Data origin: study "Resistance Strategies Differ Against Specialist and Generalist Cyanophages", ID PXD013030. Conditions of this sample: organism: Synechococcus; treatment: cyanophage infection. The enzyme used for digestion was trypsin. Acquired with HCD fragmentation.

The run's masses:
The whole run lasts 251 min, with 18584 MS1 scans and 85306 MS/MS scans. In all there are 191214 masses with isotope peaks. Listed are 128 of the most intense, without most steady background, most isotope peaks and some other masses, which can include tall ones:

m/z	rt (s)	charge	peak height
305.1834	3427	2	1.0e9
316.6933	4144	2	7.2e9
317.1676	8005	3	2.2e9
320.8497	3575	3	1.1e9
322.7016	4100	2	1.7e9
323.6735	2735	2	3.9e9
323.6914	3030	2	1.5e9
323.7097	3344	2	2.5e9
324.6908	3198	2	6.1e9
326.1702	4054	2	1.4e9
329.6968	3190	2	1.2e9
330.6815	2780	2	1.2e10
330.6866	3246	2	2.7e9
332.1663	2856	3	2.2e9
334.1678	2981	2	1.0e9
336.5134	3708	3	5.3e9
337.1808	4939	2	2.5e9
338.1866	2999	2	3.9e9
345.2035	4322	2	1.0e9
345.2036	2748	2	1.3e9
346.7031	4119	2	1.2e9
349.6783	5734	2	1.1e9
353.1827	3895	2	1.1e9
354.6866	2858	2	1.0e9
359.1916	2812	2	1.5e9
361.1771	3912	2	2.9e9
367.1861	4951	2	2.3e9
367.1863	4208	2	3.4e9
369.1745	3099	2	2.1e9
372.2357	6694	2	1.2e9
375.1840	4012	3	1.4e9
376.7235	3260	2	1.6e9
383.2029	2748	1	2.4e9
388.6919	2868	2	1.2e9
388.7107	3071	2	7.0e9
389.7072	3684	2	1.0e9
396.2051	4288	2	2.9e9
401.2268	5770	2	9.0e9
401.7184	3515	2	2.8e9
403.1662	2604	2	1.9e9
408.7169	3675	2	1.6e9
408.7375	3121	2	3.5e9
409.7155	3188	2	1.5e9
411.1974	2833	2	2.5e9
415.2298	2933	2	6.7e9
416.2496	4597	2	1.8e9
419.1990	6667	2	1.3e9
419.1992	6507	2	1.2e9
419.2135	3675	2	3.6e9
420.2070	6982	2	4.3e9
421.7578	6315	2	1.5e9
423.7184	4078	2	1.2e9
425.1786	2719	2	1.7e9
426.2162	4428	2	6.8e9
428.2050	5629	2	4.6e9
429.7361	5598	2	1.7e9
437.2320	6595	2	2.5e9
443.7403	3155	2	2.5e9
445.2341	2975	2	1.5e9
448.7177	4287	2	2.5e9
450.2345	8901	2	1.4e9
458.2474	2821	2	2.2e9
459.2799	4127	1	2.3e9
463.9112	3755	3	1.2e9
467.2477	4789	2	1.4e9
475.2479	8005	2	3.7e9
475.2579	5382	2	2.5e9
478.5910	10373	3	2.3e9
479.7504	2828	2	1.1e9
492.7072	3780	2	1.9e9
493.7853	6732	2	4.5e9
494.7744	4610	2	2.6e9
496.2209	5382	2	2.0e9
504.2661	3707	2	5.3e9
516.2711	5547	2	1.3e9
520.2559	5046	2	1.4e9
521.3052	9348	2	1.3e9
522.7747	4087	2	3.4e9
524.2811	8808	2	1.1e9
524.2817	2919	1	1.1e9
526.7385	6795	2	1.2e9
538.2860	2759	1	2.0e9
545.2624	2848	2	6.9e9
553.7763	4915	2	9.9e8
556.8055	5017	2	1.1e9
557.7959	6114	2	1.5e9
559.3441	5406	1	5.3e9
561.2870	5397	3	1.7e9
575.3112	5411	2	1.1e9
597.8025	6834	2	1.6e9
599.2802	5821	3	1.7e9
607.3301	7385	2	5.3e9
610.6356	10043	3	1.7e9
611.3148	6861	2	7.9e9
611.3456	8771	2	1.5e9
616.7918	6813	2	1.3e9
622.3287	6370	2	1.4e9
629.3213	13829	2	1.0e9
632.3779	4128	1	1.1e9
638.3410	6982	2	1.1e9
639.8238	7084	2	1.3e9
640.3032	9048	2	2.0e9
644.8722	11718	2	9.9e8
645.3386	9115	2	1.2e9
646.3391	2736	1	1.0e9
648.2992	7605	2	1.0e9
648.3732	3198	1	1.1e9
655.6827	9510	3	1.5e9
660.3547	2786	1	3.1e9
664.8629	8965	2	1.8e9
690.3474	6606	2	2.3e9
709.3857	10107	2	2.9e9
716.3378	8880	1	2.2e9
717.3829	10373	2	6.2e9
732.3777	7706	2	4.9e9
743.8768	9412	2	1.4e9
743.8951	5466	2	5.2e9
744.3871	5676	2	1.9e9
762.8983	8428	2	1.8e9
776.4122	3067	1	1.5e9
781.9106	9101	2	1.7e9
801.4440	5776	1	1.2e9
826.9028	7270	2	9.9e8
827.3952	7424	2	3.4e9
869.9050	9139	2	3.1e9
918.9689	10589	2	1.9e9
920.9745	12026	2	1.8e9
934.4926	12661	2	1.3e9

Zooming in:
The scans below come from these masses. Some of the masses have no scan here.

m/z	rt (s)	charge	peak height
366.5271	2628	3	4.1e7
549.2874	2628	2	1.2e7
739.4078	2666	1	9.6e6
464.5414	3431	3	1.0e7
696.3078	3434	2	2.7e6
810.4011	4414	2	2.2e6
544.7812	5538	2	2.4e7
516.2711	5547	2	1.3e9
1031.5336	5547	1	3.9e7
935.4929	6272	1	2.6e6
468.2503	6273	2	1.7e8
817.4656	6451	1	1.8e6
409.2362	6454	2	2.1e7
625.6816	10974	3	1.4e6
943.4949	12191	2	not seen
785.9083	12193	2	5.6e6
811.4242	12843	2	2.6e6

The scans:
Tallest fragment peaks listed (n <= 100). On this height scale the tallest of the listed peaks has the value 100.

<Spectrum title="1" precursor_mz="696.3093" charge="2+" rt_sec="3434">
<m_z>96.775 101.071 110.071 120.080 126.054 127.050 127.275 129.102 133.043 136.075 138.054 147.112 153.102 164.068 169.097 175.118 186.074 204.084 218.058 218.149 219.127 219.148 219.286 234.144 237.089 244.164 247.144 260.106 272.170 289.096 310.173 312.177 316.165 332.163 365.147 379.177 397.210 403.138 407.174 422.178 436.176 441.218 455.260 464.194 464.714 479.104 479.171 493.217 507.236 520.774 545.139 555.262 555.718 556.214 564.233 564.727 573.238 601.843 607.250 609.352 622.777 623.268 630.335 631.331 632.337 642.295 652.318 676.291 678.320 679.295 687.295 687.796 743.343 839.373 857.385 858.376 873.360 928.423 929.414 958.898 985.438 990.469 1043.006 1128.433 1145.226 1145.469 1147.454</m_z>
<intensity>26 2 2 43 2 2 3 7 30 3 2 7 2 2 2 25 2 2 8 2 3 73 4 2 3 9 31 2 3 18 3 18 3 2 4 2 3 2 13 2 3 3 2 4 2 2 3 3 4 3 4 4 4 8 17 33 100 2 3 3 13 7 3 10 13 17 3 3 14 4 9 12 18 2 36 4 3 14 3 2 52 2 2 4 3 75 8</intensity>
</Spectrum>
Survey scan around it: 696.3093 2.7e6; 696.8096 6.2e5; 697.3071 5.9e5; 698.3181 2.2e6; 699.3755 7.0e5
Rank 1: FVC(+57.02)GANTSNEHR (firm)
Matched peaks: 175.12 [y1], 312.18 [y2], 441.22 [y3], 555.26 [y4], 642.30 [y5], 743.34 [y6], 857.39 [y7], 928.42 [y8], 464.71 [y8^2], 985.44 [y9], 493.22 [y9^2], 1145.47 [y10], 573.24 [y10^2], 622.78 [y11^2], 247.14 [b2], 407.17 [b3], 464.19 [b4], 839.37 [y7-18], 1128.43 [y10-17], 564.23 [y10-18^2], 564.73 [y10-17^2], 219.15 [a2], 379.18 [a3], 687.30 [precursor-18^2], 687.80 [precursor-17^2], 218.06 [internal C(+57.02)G], 260.11 [internal VC(+57.02)], 289.10 [internal C(+57.02)GA], 403.14 [internal C(+57.02)GAN], 110.07 [imm H], 120.08 [imm F], 133.04 [imm C(cam)]

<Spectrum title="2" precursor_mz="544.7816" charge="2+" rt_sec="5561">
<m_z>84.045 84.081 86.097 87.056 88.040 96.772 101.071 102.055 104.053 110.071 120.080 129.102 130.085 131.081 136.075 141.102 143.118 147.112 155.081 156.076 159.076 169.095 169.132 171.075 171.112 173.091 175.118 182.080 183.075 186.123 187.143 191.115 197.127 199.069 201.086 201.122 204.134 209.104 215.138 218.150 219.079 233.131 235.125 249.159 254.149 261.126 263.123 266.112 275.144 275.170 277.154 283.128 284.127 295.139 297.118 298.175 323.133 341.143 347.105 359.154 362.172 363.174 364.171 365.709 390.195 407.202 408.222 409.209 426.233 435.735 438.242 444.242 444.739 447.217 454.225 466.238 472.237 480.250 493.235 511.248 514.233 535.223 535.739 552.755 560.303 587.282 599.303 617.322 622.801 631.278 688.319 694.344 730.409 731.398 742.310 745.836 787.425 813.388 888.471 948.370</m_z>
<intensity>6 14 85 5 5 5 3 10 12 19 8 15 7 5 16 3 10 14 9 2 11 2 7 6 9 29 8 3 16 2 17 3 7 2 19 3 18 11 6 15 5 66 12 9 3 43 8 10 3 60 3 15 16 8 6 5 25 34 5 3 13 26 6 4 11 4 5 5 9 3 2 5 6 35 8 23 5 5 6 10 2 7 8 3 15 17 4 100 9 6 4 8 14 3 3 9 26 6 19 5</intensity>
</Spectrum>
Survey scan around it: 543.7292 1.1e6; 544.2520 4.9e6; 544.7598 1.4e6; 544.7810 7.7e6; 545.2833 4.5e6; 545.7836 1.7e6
Rank 1: EATGLGLGD(+57.02)AK (fair)
Matched peaks: 147.11 [y1], 218.15 [y2], 390.20 [y3], 447.22 [y4], 560.30 [y5], 617.32 [y6], 730.41 [y7], 365.71 [y7^2], 787.43 [y8], 888.47 [y9], 444.74 [y9^2], 480.25 [y10^2], 201.09 [b2], 359.15 [b4], 472.24 [b5], 129.10 [y1-18], 130.09 [y1-17], 201.12 [y2-17], 599.30 [y6-18], 435.74 [y9-18^2], 183.08 [b2-18], 284.13 [b3-18], 341.14 [b4-18], 454.23 [b5-18], 511.25 [b6-18], 102.06 [a1], 173.09 [a2], 444.24 [a5], 131.08 [internal TG-28], 143.12 [internal GL-28], 159.08 [internal TG], 171.11 [internal GL], 84.05 [imm E-18], 84.08 [imm K-17], 86.10 [imm L/I]

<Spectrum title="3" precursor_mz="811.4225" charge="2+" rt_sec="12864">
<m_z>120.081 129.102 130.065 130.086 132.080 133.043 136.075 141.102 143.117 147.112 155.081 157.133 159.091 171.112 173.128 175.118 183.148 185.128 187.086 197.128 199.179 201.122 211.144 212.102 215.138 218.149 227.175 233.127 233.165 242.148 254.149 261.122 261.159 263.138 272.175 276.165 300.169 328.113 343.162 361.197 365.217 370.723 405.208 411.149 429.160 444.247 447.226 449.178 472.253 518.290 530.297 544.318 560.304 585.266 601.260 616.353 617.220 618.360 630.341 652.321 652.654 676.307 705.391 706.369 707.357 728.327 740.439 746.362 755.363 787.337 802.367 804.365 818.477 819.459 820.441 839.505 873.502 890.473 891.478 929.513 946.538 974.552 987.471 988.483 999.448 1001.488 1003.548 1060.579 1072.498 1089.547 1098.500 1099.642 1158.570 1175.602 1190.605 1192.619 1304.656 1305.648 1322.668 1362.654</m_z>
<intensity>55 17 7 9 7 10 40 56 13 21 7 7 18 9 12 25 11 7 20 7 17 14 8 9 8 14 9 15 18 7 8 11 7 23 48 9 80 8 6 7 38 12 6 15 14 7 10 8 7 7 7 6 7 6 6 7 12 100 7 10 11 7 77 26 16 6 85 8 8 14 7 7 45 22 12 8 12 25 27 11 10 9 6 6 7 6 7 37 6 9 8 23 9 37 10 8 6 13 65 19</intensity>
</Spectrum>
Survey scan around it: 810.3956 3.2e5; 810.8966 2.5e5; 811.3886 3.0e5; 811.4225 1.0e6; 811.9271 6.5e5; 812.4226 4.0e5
Rank 1: LWFDNQLSPGVFAK (firm)
Matched peaks: 147.11 [y1], 218.15 [y2], 365.22 [y3], 618.36 [y6], 705.39 [y7], 818.48 [y8], 946.54 [y9], 1060.58 [y10], 1175.60 [y11], 1322.67 [y12], 300.17 [b2], 676.31 [b5], 804.37 [b6], 129.10 [y1-18], 130.09 [y1-17], 201.12 [y2-17], 929.51 [y9-17], 1304.66 [y12-18], 1305.65 [y12-17], 746.36 [y13-17^2], 787.34 [b6-17], 272.18 [a2], 155.08 [internal PG], 242.15 [internal QL], 254.15 [internal PGV], 449.18 [internal WFD], 472.25 [internal PGVFA], 120.08 [imm F], 159.09 [imm W]

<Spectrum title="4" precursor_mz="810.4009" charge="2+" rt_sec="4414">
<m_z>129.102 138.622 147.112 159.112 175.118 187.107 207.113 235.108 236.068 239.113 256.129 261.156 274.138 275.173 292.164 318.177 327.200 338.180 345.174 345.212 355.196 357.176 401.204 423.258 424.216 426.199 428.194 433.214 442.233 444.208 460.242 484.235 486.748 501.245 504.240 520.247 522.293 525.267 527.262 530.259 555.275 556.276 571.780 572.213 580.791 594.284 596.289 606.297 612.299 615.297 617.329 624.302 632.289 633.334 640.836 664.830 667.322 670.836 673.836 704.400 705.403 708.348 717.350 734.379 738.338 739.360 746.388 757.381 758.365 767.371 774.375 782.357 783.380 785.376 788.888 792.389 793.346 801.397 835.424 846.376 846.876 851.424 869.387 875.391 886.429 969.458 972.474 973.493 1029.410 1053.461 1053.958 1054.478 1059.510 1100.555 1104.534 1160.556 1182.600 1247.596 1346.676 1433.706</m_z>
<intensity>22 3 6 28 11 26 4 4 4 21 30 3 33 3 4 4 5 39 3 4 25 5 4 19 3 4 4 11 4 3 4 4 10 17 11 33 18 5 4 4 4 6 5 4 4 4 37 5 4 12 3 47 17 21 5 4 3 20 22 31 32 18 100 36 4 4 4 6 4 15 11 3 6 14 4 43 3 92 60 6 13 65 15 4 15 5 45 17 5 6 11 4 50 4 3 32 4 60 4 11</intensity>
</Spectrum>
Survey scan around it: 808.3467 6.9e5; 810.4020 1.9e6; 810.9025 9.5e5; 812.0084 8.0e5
Rank 1: SVSVSTSHTTISGGGSR (firm)
Matched peaks: 175.12 [y1], 433.21 [y5], 520.25 [y6], 633.33 [y7], 734.38 [y8], 835.42 [y9], 972.47 [y10], 486.75 [y10^2], 1059.51 [y11], 530.26 [y11^2], 1160.56 [y12], 580.79 [y12^2], 1247.60 [y13], 624.30 [y13^2], 1346.68 [y14], 673.84 [y14^2], 1433.71 [y15], 717.35 [y15^2], 187.11 [b2], 274.14 [b3], 460.24 [b5], 785.38 [b8], 886.43 [b9], 1100.56 [b11], 571.78 [y12-18^2], 615.30 [y13-18^2], 664.83 [y14-18^2], 708.35 [y15-18^2], 758.37 [y16-17^2], 256.13 [b3-18], 355.20 [b4-18], 442.23 [b5-18], 767.37 [b8-18], 969.46 [b10-18], 159.11 [a2], 757.38 [a8], 801.40 [precursor-18^2], 239.11 [internal HT]

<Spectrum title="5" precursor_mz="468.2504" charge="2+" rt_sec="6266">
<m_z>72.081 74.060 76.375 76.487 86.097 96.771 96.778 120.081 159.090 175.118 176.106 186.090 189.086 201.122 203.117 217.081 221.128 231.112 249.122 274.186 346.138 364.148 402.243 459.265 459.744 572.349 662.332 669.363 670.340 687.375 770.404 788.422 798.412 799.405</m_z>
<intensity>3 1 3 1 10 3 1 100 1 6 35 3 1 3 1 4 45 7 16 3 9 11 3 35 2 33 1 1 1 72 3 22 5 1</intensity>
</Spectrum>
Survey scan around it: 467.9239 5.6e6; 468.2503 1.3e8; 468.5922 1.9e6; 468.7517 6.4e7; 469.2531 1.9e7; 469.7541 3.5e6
Rank 1: FTDLGQVR (firm)
Matched peaks: 175.12 [y1], 274.19 [y2], 402.24 [y3], 459.27 [y4], 572.35 [y5], 687.38 [y6], 788.42 [y7], 249.12 [b2], 364.15 [b3], 669.36 [y6-18], 231.11 [b2-18], 346.14 [b3-18], 221.13 [a2], 189.09 [internal TD-28], 217.08 [internal TD], 72.08 [imm V], 74.06 [imm T], 86.10 [imm L/I], 120.08 [imm F]

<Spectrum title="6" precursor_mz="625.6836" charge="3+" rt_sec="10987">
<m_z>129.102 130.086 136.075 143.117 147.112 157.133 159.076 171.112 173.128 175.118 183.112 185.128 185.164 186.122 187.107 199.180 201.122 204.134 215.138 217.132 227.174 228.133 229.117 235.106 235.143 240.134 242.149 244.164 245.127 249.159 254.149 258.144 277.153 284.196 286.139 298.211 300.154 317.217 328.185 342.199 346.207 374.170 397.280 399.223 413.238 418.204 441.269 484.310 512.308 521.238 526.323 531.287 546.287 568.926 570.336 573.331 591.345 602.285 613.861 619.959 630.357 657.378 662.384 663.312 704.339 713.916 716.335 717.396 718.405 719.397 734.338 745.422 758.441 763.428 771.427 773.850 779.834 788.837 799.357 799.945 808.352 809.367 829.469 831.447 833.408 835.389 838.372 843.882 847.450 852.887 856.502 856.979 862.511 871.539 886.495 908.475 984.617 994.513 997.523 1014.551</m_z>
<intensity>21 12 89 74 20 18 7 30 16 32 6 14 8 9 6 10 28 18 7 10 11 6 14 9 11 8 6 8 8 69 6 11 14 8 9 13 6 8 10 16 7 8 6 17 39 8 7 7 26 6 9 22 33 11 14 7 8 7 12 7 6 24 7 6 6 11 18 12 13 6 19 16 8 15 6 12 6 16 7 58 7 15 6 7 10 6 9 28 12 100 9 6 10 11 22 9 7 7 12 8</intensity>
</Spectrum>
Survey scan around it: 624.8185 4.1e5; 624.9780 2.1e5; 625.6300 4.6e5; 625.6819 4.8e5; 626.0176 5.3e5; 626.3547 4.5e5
Rank 1: YLGDLSGGQILK(+57.02)NIAQK (fair)
Matched peaks: 147.11 [y1], 346.21 [y3], 573.33 [y5], 758.44 [y6], 871.54 [y7], 984.62 [y8], 613.86 [y11^2], 657.38 [y12^2], 713.92 [y13^2], 771.43 [y14^2], 799.95 [y15^2], 856.50 [y16^2], 277.15 [b2], 129.10 [y1-18], 130.09 [y1-17], 258.14 [y2-17], 249.16 [a2], 286.14 [internal LGD], 399.22 [internal LGDL], 136.08 [imm Y]

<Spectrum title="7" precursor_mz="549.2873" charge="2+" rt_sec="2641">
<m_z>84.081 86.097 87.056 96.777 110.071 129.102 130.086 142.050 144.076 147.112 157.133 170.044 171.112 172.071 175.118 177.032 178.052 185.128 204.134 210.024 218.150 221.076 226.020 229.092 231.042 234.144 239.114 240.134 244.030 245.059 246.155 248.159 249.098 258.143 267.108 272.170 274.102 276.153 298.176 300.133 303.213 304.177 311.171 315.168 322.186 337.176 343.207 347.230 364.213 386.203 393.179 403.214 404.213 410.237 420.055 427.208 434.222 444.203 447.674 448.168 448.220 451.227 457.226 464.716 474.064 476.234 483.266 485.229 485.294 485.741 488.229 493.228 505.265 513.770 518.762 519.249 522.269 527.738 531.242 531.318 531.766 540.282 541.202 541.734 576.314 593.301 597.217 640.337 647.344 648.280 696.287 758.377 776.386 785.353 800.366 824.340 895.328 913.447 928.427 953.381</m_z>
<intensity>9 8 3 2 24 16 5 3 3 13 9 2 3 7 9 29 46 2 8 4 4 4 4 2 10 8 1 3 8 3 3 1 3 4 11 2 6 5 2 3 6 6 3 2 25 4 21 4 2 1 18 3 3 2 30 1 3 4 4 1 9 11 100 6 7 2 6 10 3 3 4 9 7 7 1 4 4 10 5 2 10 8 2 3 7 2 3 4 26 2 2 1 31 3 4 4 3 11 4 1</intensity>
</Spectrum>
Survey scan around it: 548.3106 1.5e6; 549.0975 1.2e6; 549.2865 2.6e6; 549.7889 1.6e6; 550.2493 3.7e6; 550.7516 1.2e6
Rank 1: AIHEAASDRK (firm)
Matched peaks: 147.11 [y1], 303.21 [y2], 505.27 [y4], 647.34 [y6], 776.39 [y7], 913.45 [y8], 457.23 [y8^2], 513.77 [y9^2], 185.13 [b2], 322.19 [b3], 451.23 [b4], 522.27 [b5], 593.30 [b6], 476.23 [b9^2], 129.10 [y1-18], 130.09 [y1-17], 315.17 [y6-18^2], 758.38 [y7-18], 448.22 [y8-18^2], 304.18 [b3-18], 157.13 [a2], 540.28 [precursor-18^2], 239.11 [internal HE-28], 249.10 [internal HE-18], 267.11 [internal HE], 274.10 [internal ASD], 84.08 [imm K-17], 86.10 [imm L/I], 110.07 [imm H]

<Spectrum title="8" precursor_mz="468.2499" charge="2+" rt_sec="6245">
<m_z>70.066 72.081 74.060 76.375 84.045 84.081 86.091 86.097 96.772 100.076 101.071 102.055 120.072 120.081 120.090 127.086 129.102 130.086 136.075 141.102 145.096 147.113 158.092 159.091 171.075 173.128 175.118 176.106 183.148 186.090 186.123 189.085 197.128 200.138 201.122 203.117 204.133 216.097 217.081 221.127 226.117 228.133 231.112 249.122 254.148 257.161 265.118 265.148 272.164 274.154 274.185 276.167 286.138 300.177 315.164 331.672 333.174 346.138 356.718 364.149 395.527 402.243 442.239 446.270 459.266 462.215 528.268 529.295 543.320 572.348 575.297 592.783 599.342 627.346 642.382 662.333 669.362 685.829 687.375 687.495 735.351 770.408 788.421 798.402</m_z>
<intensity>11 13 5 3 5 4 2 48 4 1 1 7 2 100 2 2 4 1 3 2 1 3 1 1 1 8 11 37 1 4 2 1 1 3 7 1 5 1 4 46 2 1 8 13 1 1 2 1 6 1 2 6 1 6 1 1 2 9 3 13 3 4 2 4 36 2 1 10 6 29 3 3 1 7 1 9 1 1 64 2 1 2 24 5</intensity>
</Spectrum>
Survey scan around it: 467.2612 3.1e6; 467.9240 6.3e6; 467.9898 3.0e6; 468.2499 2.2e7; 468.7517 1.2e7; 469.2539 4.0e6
The same precursor as scan 5 and at about the same time. The peaks in common include scan 5's b3, y1, y2, y3, y4, y5, y6 and y7.
Rank 1: FTDLGQVR (firm)
Matched peaks: 175.12 [y1], 274.19 [y2], 402.24 [y3], 459.27 [y4], 572.35 [y5], 687.38 [y6], 788.42 [y7], 249.12 [b2], 364.15 [b3], 158.09 [y1-17], 257.16 [y2-17], 442.24 [y4-17], 669.36 [y6-18], 770.41 [y7-18], 231.11 [b2-18], 346.14 [b3-18], 221.13 [a2], 189.09 [internal TD-28], 200.14 [internal QV-28], 217.08 [internal TD], 228.13 [internal QV], 286.14 [internal DLG], 72.08 [imm V], 74.06 [imm T], 84.05 [imm Q-17], 86.10 [imm L/I], 101.07 [imm Q], 120.08 [imm F]

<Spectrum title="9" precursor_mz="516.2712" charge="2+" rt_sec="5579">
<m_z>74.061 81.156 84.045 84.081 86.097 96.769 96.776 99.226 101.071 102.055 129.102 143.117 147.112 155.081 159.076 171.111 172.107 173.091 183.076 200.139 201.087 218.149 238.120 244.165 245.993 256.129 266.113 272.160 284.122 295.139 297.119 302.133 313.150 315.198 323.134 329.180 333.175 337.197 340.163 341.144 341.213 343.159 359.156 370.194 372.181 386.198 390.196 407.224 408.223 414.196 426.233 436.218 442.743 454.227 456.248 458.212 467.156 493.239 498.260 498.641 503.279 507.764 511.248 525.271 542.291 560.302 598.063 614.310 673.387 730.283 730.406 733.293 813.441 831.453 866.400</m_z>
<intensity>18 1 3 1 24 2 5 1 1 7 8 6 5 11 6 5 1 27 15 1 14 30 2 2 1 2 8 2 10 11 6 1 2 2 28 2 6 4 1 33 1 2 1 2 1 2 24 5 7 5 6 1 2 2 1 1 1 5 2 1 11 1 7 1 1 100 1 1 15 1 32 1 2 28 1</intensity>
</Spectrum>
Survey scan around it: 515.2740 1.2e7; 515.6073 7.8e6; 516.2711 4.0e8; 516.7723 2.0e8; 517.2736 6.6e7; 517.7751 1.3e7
Rank 1: EATGLGLGDAK (firm)
Matched peaks: 147.11 [y1], 218.15 [y2], 333.18 [y3], 390.20 [y4], 503.28 [y5], 560.30 [y6], 673.39 [y7], 337.20 [y7^2], 730.41 [y8], 831.45 [y9], 201.09 [b2], 302.13 [b3], 359.16 [b4], 129.10 [y1-18], 200.14 [y2-18], 542.29 [y6-18], 813.44 [y9-18], 407.22 [y9-18^2], 442.74 [y10-18^2], 183.08 [b2-18], 284.12 [b3-18], 341.14 [b4-18], 454.23 [b5-18], 511.25 [b6-18], 102.06 [a1], 173.09 [a2], 143.12 [internal GL-28], 159.08 [internal TG], 171.11 [internal GL], 272.16 [internal TGL], 329.18 [internal TGLG], 343.16 [internal GLGD], 74.06 [imm T], 84.05 [imm E-18], 84.08 [imm K-17], 86.10 [imm L/I]

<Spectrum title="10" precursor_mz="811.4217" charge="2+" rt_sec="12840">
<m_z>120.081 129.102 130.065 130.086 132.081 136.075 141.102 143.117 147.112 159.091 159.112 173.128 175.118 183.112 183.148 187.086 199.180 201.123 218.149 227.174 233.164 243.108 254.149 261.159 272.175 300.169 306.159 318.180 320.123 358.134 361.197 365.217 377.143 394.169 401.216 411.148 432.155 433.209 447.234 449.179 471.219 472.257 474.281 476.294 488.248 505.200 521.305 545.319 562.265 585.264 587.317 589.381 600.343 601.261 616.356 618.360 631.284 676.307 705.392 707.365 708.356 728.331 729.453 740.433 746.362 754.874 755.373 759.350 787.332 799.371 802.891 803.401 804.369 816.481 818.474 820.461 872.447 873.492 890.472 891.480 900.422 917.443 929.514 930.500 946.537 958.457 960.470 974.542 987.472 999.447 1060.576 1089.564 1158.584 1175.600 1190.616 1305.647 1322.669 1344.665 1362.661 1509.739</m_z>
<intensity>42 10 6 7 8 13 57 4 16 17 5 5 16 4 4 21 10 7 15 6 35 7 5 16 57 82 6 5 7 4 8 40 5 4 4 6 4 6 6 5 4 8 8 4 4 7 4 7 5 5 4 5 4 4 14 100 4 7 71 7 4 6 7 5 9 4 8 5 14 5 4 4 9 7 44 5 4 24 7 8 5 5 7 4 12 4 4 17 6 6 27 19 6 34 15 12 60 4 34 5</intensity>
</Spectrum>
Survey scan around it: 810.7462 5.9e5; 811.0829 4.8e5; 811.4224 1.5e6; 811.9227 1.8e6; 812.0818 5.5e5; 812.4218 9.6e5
Same precursor as scan 3 and at about the same time. Recurring here: scan 3's y3, y6, y7, y8, y9, y10, y11 and y12.
Rank 1: LWFDNQLSPGVFAK (firm)
Matched peaks: 147.11 [y1], 218.15 [y2], 365.22 [y3], 521.31 [y5], 618.36 [y6], 705.39 [y7], 818.47 [y8], 946.54 [y9], 1060.58 [y10], 1175.60 [y11], 1322.67 [y12], 754.87 [y13^2], 300.17 [b2], 447.23 [b3], 562.27 [b4], 676.31 [b5], 804.37 [b6], 917.44 [b7], 129.10 [y1-18], 130.09 [y1-17], 201.12 [y2-17], 929.51 [y9-17], 1158.58 [y11-17], 1305.65 [y12-17], 746.36 [y13-17^2], 787.33 [b6-17], 900.42 [b7-17], 272.18 [a2], 243.11 [internal NQ], 254.15 [internal PGV], 318.18 [internal VFA], 358.13 [internal DNQ], 377.14 [internal FDN], 401.22 [internal PGVF], 449.18 [internal WFD], 471.22 [internal DNQL], 472.26 [internal PGVFA], 505.20 [internal FDNQ], 120.08 [imm F], 159.09 [imm W]

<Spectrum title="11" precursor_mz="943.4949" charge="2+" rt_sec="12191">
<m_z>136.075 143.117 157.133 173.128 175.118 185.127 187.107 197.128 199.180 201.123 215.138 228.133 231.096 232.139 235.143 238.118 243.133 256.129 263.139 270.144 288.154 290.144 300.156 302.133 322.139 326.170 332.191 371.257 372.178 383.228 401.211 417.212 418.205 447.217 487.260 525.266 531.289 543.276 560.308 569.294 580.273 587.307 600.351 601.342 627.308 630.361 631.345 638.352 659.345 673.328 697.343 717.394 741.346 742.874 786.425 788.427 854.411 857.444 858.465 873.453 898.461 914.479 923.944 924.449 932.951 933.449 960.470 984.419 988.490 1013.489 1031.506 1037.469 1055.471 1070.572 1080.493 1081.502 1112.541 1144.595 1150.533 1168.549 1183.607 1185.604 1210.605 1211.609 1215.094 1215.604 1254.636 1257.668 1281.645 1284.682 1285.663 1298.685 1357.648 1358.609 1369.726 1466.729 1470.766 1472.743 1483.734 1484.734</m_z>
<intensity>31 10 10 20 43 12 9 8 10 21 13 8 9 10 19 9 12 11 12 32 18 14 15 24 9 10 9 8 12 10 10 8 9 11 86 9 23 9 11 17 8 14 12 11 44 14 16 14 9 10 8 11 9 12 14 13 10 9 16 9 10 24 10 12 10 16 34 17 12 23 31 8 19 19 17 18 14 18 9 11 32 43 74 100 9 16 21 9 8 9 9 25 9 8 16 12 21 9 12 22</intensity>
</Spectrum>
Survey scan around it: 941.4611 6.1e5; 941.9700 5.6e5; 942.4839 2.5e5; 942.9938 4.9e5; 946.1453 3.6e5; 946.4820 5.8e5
Rank 1: TEALTAIDGVQWLPASGR with an M+1 precursor (firm)
Matched peaks: 175.12 [y1], 232.14 [y2], 487.26 [y5], 600.35 [y6], 786.43 [y7], 914.48 [y8], 1070.57 [y10], 1185.60 [y11], 1298.69 [y12], 1369.73 [y13], 1470.77 [y14], 231.10 [b2], 302.13 [b3], 587.31 [b6], 1285.66 [b12], 1281.65 [y12-17], 569.29 [b6-18], 854.41 [b9-18], 238.12 [internal PAS-18], 256.13 [internal PAS], 300.16 [internal AID]

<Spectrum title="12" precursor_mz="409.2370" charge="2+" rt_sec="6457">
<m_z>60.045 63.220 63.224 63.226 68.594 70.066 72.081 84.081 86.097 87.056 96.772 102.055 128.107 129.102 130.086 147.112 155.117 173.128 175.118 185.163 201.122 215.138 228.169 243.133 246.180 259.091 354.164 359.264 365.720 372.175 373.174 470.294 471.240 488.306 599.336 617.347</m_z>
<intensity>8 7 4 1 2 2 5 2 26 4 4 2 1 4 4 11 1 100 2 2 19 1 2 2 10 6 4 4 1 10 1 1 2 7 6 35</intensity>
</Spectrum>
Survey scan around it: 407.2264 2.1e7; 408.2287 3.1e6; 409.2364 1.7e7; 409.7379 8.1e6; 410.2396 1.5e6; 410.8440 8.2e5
Rank 1: TVEELVK (firm)
Matched peaks: 147.11 [y1], 246.18 [y2], 359.26 [y3], 488.31 [y4], 617.35 [y5], 201.12 [b2], 129.10 [y1-18], 130.09 [y1-17], 228.17 [y2-18], 470.29 [y4-18], 599.34 [y5-18], 173.13 [a2], 215.14 [internal EL-28], 243.13 [internal EL], 259.09 [internal EE], 354.16 [internal EEL-18], 372.18 [internal EEL], 471.24 [internal VEEL], 72.08 [imm V], 84.08 [imm K-17], 86.10 [imm L/I], 102.06 [imm E]

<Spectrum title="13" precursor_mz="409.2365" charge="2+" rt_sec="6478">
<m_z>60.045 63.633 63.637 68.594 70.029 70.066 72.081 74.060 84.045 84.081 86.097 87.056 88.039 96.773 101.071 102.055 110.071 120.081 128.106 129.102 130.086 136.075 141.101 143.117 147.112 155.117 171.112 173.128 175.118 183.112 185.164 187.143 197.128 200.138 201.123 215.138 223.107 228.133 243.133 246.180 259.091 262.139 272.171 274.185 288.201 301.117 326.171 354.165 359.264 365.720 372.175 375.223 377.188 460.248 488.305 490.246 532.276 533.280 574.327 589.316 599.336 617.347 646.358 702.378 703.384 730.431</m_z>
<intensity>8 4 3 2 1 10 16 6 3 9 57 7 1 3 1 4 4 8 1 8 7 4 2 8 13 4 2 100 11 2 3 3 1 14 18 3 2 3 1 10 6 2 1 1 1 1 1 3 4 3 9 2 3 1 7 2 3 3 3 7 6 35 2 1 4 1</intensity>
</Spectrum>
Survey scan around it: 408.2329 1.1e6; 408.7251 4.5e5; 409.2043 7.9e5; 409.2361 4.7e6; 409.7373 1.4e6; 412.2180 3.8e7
The same precursor as scan 12 and at about the same time. Shared peaks include scan 12's b2, y1, y2, y3, y4 and y5.
Rank 1: TVEELVK (firm)
Matched peaks: 147.11 [y1], 246.18 [y2], 359.26 [y3], 488.31 [y4], 617.35 [y5], 201.12 [b2], 129.10 [y1-18], 130.09 [y1-17], 599.34 [y5-18], 183.11 [b2-18], 74.06 [a1], 173.13 [a2], 215.14 [internal EL-28], 243.13 [internal EL], 259.09 [internal EE], 354.17 [internal EEL-18], 372.18 [internal EEL], 72.08 [imm V], 84.05 [imm E-18], 84.08 [imm K-17], 86.10 [imm L/I], 102.06 [imm E]

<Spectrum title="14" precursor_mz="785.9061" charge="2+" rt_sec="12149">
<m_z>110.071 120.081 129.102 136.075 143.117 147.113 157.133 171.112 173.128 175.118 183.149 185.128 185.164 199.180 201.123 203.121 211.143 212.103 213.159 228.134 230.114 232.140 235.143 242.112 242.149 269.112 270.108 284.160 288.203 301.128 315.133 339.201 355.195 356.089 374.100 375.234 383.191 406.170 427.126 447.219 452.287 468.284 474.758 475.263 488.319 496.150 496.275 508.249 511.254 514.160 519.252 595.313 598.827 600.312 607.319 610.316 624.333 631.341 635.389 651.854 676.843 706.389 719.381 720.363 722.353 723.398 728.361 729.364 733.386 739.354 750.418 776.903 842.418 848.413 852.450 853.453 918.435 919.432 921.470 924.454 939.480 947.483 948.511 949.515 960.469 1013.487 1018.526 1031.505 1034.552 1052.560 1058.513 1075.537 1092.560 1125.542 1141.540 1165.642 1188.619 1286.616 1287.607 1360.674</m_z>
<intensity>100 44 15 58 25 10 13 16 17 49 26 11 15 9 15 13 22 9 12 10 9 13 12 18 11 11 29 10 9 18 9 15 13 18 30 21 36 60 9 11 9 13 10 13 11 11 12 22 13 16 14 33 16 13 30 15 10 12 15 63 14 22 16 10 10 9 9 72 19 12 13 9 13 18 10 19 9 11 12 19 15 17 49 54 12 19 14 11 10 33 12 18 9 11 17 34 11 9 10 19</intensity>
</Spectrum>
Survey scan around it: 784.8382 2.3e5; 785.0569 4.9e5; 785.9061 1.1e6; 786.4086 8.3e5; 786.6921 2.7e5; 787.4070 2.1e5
Rank 1: LPGDIQVESLIHYS (firm)
Matched peaks: 269.11 [y2], 406.17 [y3], 519.25 [y4], 848.41 [y7], 947.48 [y8], 1075.54 [y9], 1188.62 [y10], 1360.67 [y12], 729.36 [y13^2], 211.14 [b2], 383.19 [b4], 496.28 [b5], 624.33 [b6], 723.40 [b7], 852.45 [b8], 939.48 [b9], 1052.56 [b10], 1165.64 [b11], 651.85 [b12^2], 733.39 [b13^2], 1058.51 [y9-17], 1286.62 [y11-17], 720.36 [y13-18^2], 921.47 [b9-18], 1034.55 [b10-18], 183.15 [a2], 355.20 [a4], 468.28 [a5], 776.90 [precursor-18^2], 173.13 [internal SL-28], 201.12 [internal SL], 228.13 [internal QV], 242.15 [internal IQ], 270.11 [internal PGD], 301.13 [internal HY], 610.32 [internal PGDIQV], 110.07 [imm H], 136.08 [imm Y]

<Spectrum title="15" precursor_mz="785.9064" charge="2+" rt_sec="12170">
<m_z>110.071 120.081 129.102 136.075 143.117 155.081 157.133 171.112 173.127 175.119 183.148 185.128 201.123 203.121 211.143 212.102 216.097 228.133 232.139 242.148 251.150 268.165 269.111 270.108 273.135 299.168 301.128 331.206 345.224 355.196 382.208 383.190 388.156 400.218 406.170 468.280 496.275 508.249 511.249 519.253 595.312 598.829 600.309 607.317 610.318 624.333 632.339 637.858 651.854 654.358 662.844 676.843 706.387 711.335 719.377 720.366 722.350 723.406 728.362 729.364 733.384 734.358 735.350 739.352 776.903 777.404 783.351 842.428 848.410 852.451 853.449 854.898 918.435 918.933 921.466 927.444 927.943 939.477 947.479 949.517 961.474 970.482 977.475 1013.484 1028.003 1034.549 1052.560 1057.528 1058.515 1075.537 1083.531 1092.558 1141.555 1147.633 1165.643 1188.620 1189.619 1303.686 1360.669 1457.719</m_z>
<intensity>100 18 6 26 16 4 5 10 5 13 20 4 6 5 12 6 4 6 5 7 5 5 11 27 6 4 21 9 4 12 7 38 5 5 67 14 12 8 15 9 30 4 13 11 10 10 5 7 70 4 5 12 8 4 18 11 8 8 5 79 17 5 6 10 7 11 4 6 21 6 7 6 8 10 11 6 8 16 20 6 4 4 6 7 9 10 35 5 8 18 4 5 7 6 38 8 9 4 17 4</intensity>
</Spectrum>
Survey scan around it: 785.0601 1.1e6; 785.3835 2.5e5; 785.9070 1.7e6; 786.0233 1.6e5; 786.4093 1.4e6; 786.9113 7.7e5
Same precursor as scan 14 and at about the same time. Shared peaks include that scan's y3, y4, y7, y8, y9, y10, y12 and y13^2.
Rank 1: LPGDIQVESLIHYS (firm)
Matched peaks: 269.11 [y2], 406.17 [y3], 519.25 [y4], 632.34 [y5], 719.38 [y6], 848.41 [y7], 947.48 [y8], 1075.54 [y9], 1188.62 [y10], 1360.67 [y12], 1457.72 [y13], 729.36 [y13^2], 211.14 [b2], 268.17 [b3], 383.19 [b4], 496.28 [b5], 624.33 [b6], 723.41 [b7], 852.45 [b8], 939.48 [b9], 1052.56 [b10], 1165.64 [b11], 651.85 [b12^2], 733.38 [b13^2], 388.16 [y3-18], 1057.53 [y9-18], 1058.52 [y9-17], 720.37 [y13-18^2], 921.47 [b9-18], 1034.55 [b10-18], 1147.63 [b11-18], 183.15 [a2], 355.20 [a4], 468.28 [a5], 776.90 [precursor-18^2], 155.08 [internal PG], 173.13 [internal SL-28], 201.12 [internal SL], 228.13 [internal QV], 242.15 [internal IQ], 251.15 [internal IH], 270.11 [internal PGD], 273.14 [internal HY-28], 301.13 [internal HY], 511.25 [internal PGDIQ], 610.32 [internal PGDIQV], 110.07 [imm H], 136.08 [imm Y], 777.40 [precursor-18^2 isotope], 1189.62 [y10 isotope]

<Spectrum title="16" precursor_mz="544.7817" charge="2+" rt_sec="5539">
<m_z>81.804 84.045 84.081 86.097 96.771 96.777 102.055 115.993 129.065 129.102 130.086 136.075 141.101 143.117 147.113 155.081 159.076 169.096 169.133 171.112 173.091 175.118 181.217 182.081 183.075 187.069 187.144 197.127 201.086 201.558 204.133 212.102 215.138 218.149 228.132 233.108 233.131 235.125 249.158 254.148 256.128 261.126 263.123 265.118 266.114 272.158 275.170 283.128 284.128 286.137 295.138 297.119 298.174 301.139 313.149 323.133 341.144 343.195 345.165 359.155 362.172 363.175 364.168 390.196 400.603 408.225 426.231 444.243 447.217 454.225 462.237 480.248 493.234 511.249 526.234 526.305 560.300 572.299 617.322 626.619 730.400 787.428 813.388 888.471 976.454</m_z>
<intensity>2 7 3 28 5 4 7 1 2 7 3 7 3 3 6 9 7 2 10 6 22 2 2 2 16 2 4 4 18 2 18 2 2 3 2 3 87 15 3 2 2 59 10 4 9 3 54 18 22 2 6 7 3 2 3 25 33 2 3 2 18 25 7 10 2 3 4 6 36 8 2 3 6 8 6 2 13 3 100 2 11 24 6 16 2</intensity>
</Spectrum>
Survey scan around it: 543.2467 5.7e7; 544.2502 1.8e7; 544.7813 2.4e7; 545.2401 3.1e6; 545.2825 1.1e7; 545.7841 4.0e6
Relative to scan 9, the neutral mass is about 57.02 Da heavier. Shared peaks include that scan's b2, b4, y1 and y2. Shifted by that mass: that scan's y3 to 390.20, y4 to 447.22, y5 to 560.30, y6 to 617.32, y7 to 730.40.
Rank 1: EATGLGLGD(+57.02)AK (tentative)
Matched peaks: 147.11 [y1], 218.15 [y2], 390.20 [y3], 447.22 [y4], 560.30 [y5], 617.32 [y6], 730.40 [y7], 787.43 [y8], 888.47 [y9], 201.09 [b2], 359.16 [b4], 129.10 [y1-18], 130.09 [y1-17], 183.08 [b2-18], 341.14 [b4-18], 454.23 [b5-18], 511.25 [b6-18], 102.06 [a1], 173.09 [a2], 143.12 [internal GL-28], 159.08 [internal TG], 171.11 [internal GL], 228.13 [internal GLG], 254.15 [internal TGL-18], 272.16 [internal TGL], 343.20 [internal ATGL], 84.05 [imm E-18], 84.08 [imm K-17], 86.10 [imm L/I]

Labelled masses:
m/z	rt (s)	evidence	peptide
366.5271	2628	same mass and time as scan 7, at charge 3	AIHEAASDRK
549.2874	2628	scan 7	AIHEAASDRK
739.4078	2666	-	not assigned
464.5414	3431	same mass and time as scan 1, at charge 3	FVC(+57.02)GANTSNEHR
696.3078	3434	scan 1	FVC(+57.02)GANTSNEHR
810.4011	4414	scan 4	SVSVSTSHTTISGGGSR
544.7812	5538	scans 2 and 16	EATGLGLGD(+57.02)AK (uncertain)
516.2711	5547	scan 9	EATGLGLGDAK
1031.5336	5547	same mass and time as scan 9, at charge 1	EATGLGLGDAK
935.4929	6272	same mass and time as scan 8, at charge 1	FTDLGQVR
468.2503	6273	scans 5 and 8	FTDLGQVR
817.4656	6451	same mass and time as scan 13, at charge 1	TVEELVK
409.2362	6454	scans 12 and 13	TVEELVK
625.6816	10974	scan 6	YLGDLSGGQILK(+57.02)NIAQK (uncertain)
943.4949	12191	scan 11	TEALTAIDGVQWLPASGR with an M+1 precursor
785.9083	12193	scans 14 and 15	LPGDIQVESLIHYS
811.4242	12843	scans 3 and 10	LWFDNQLSPGVFAK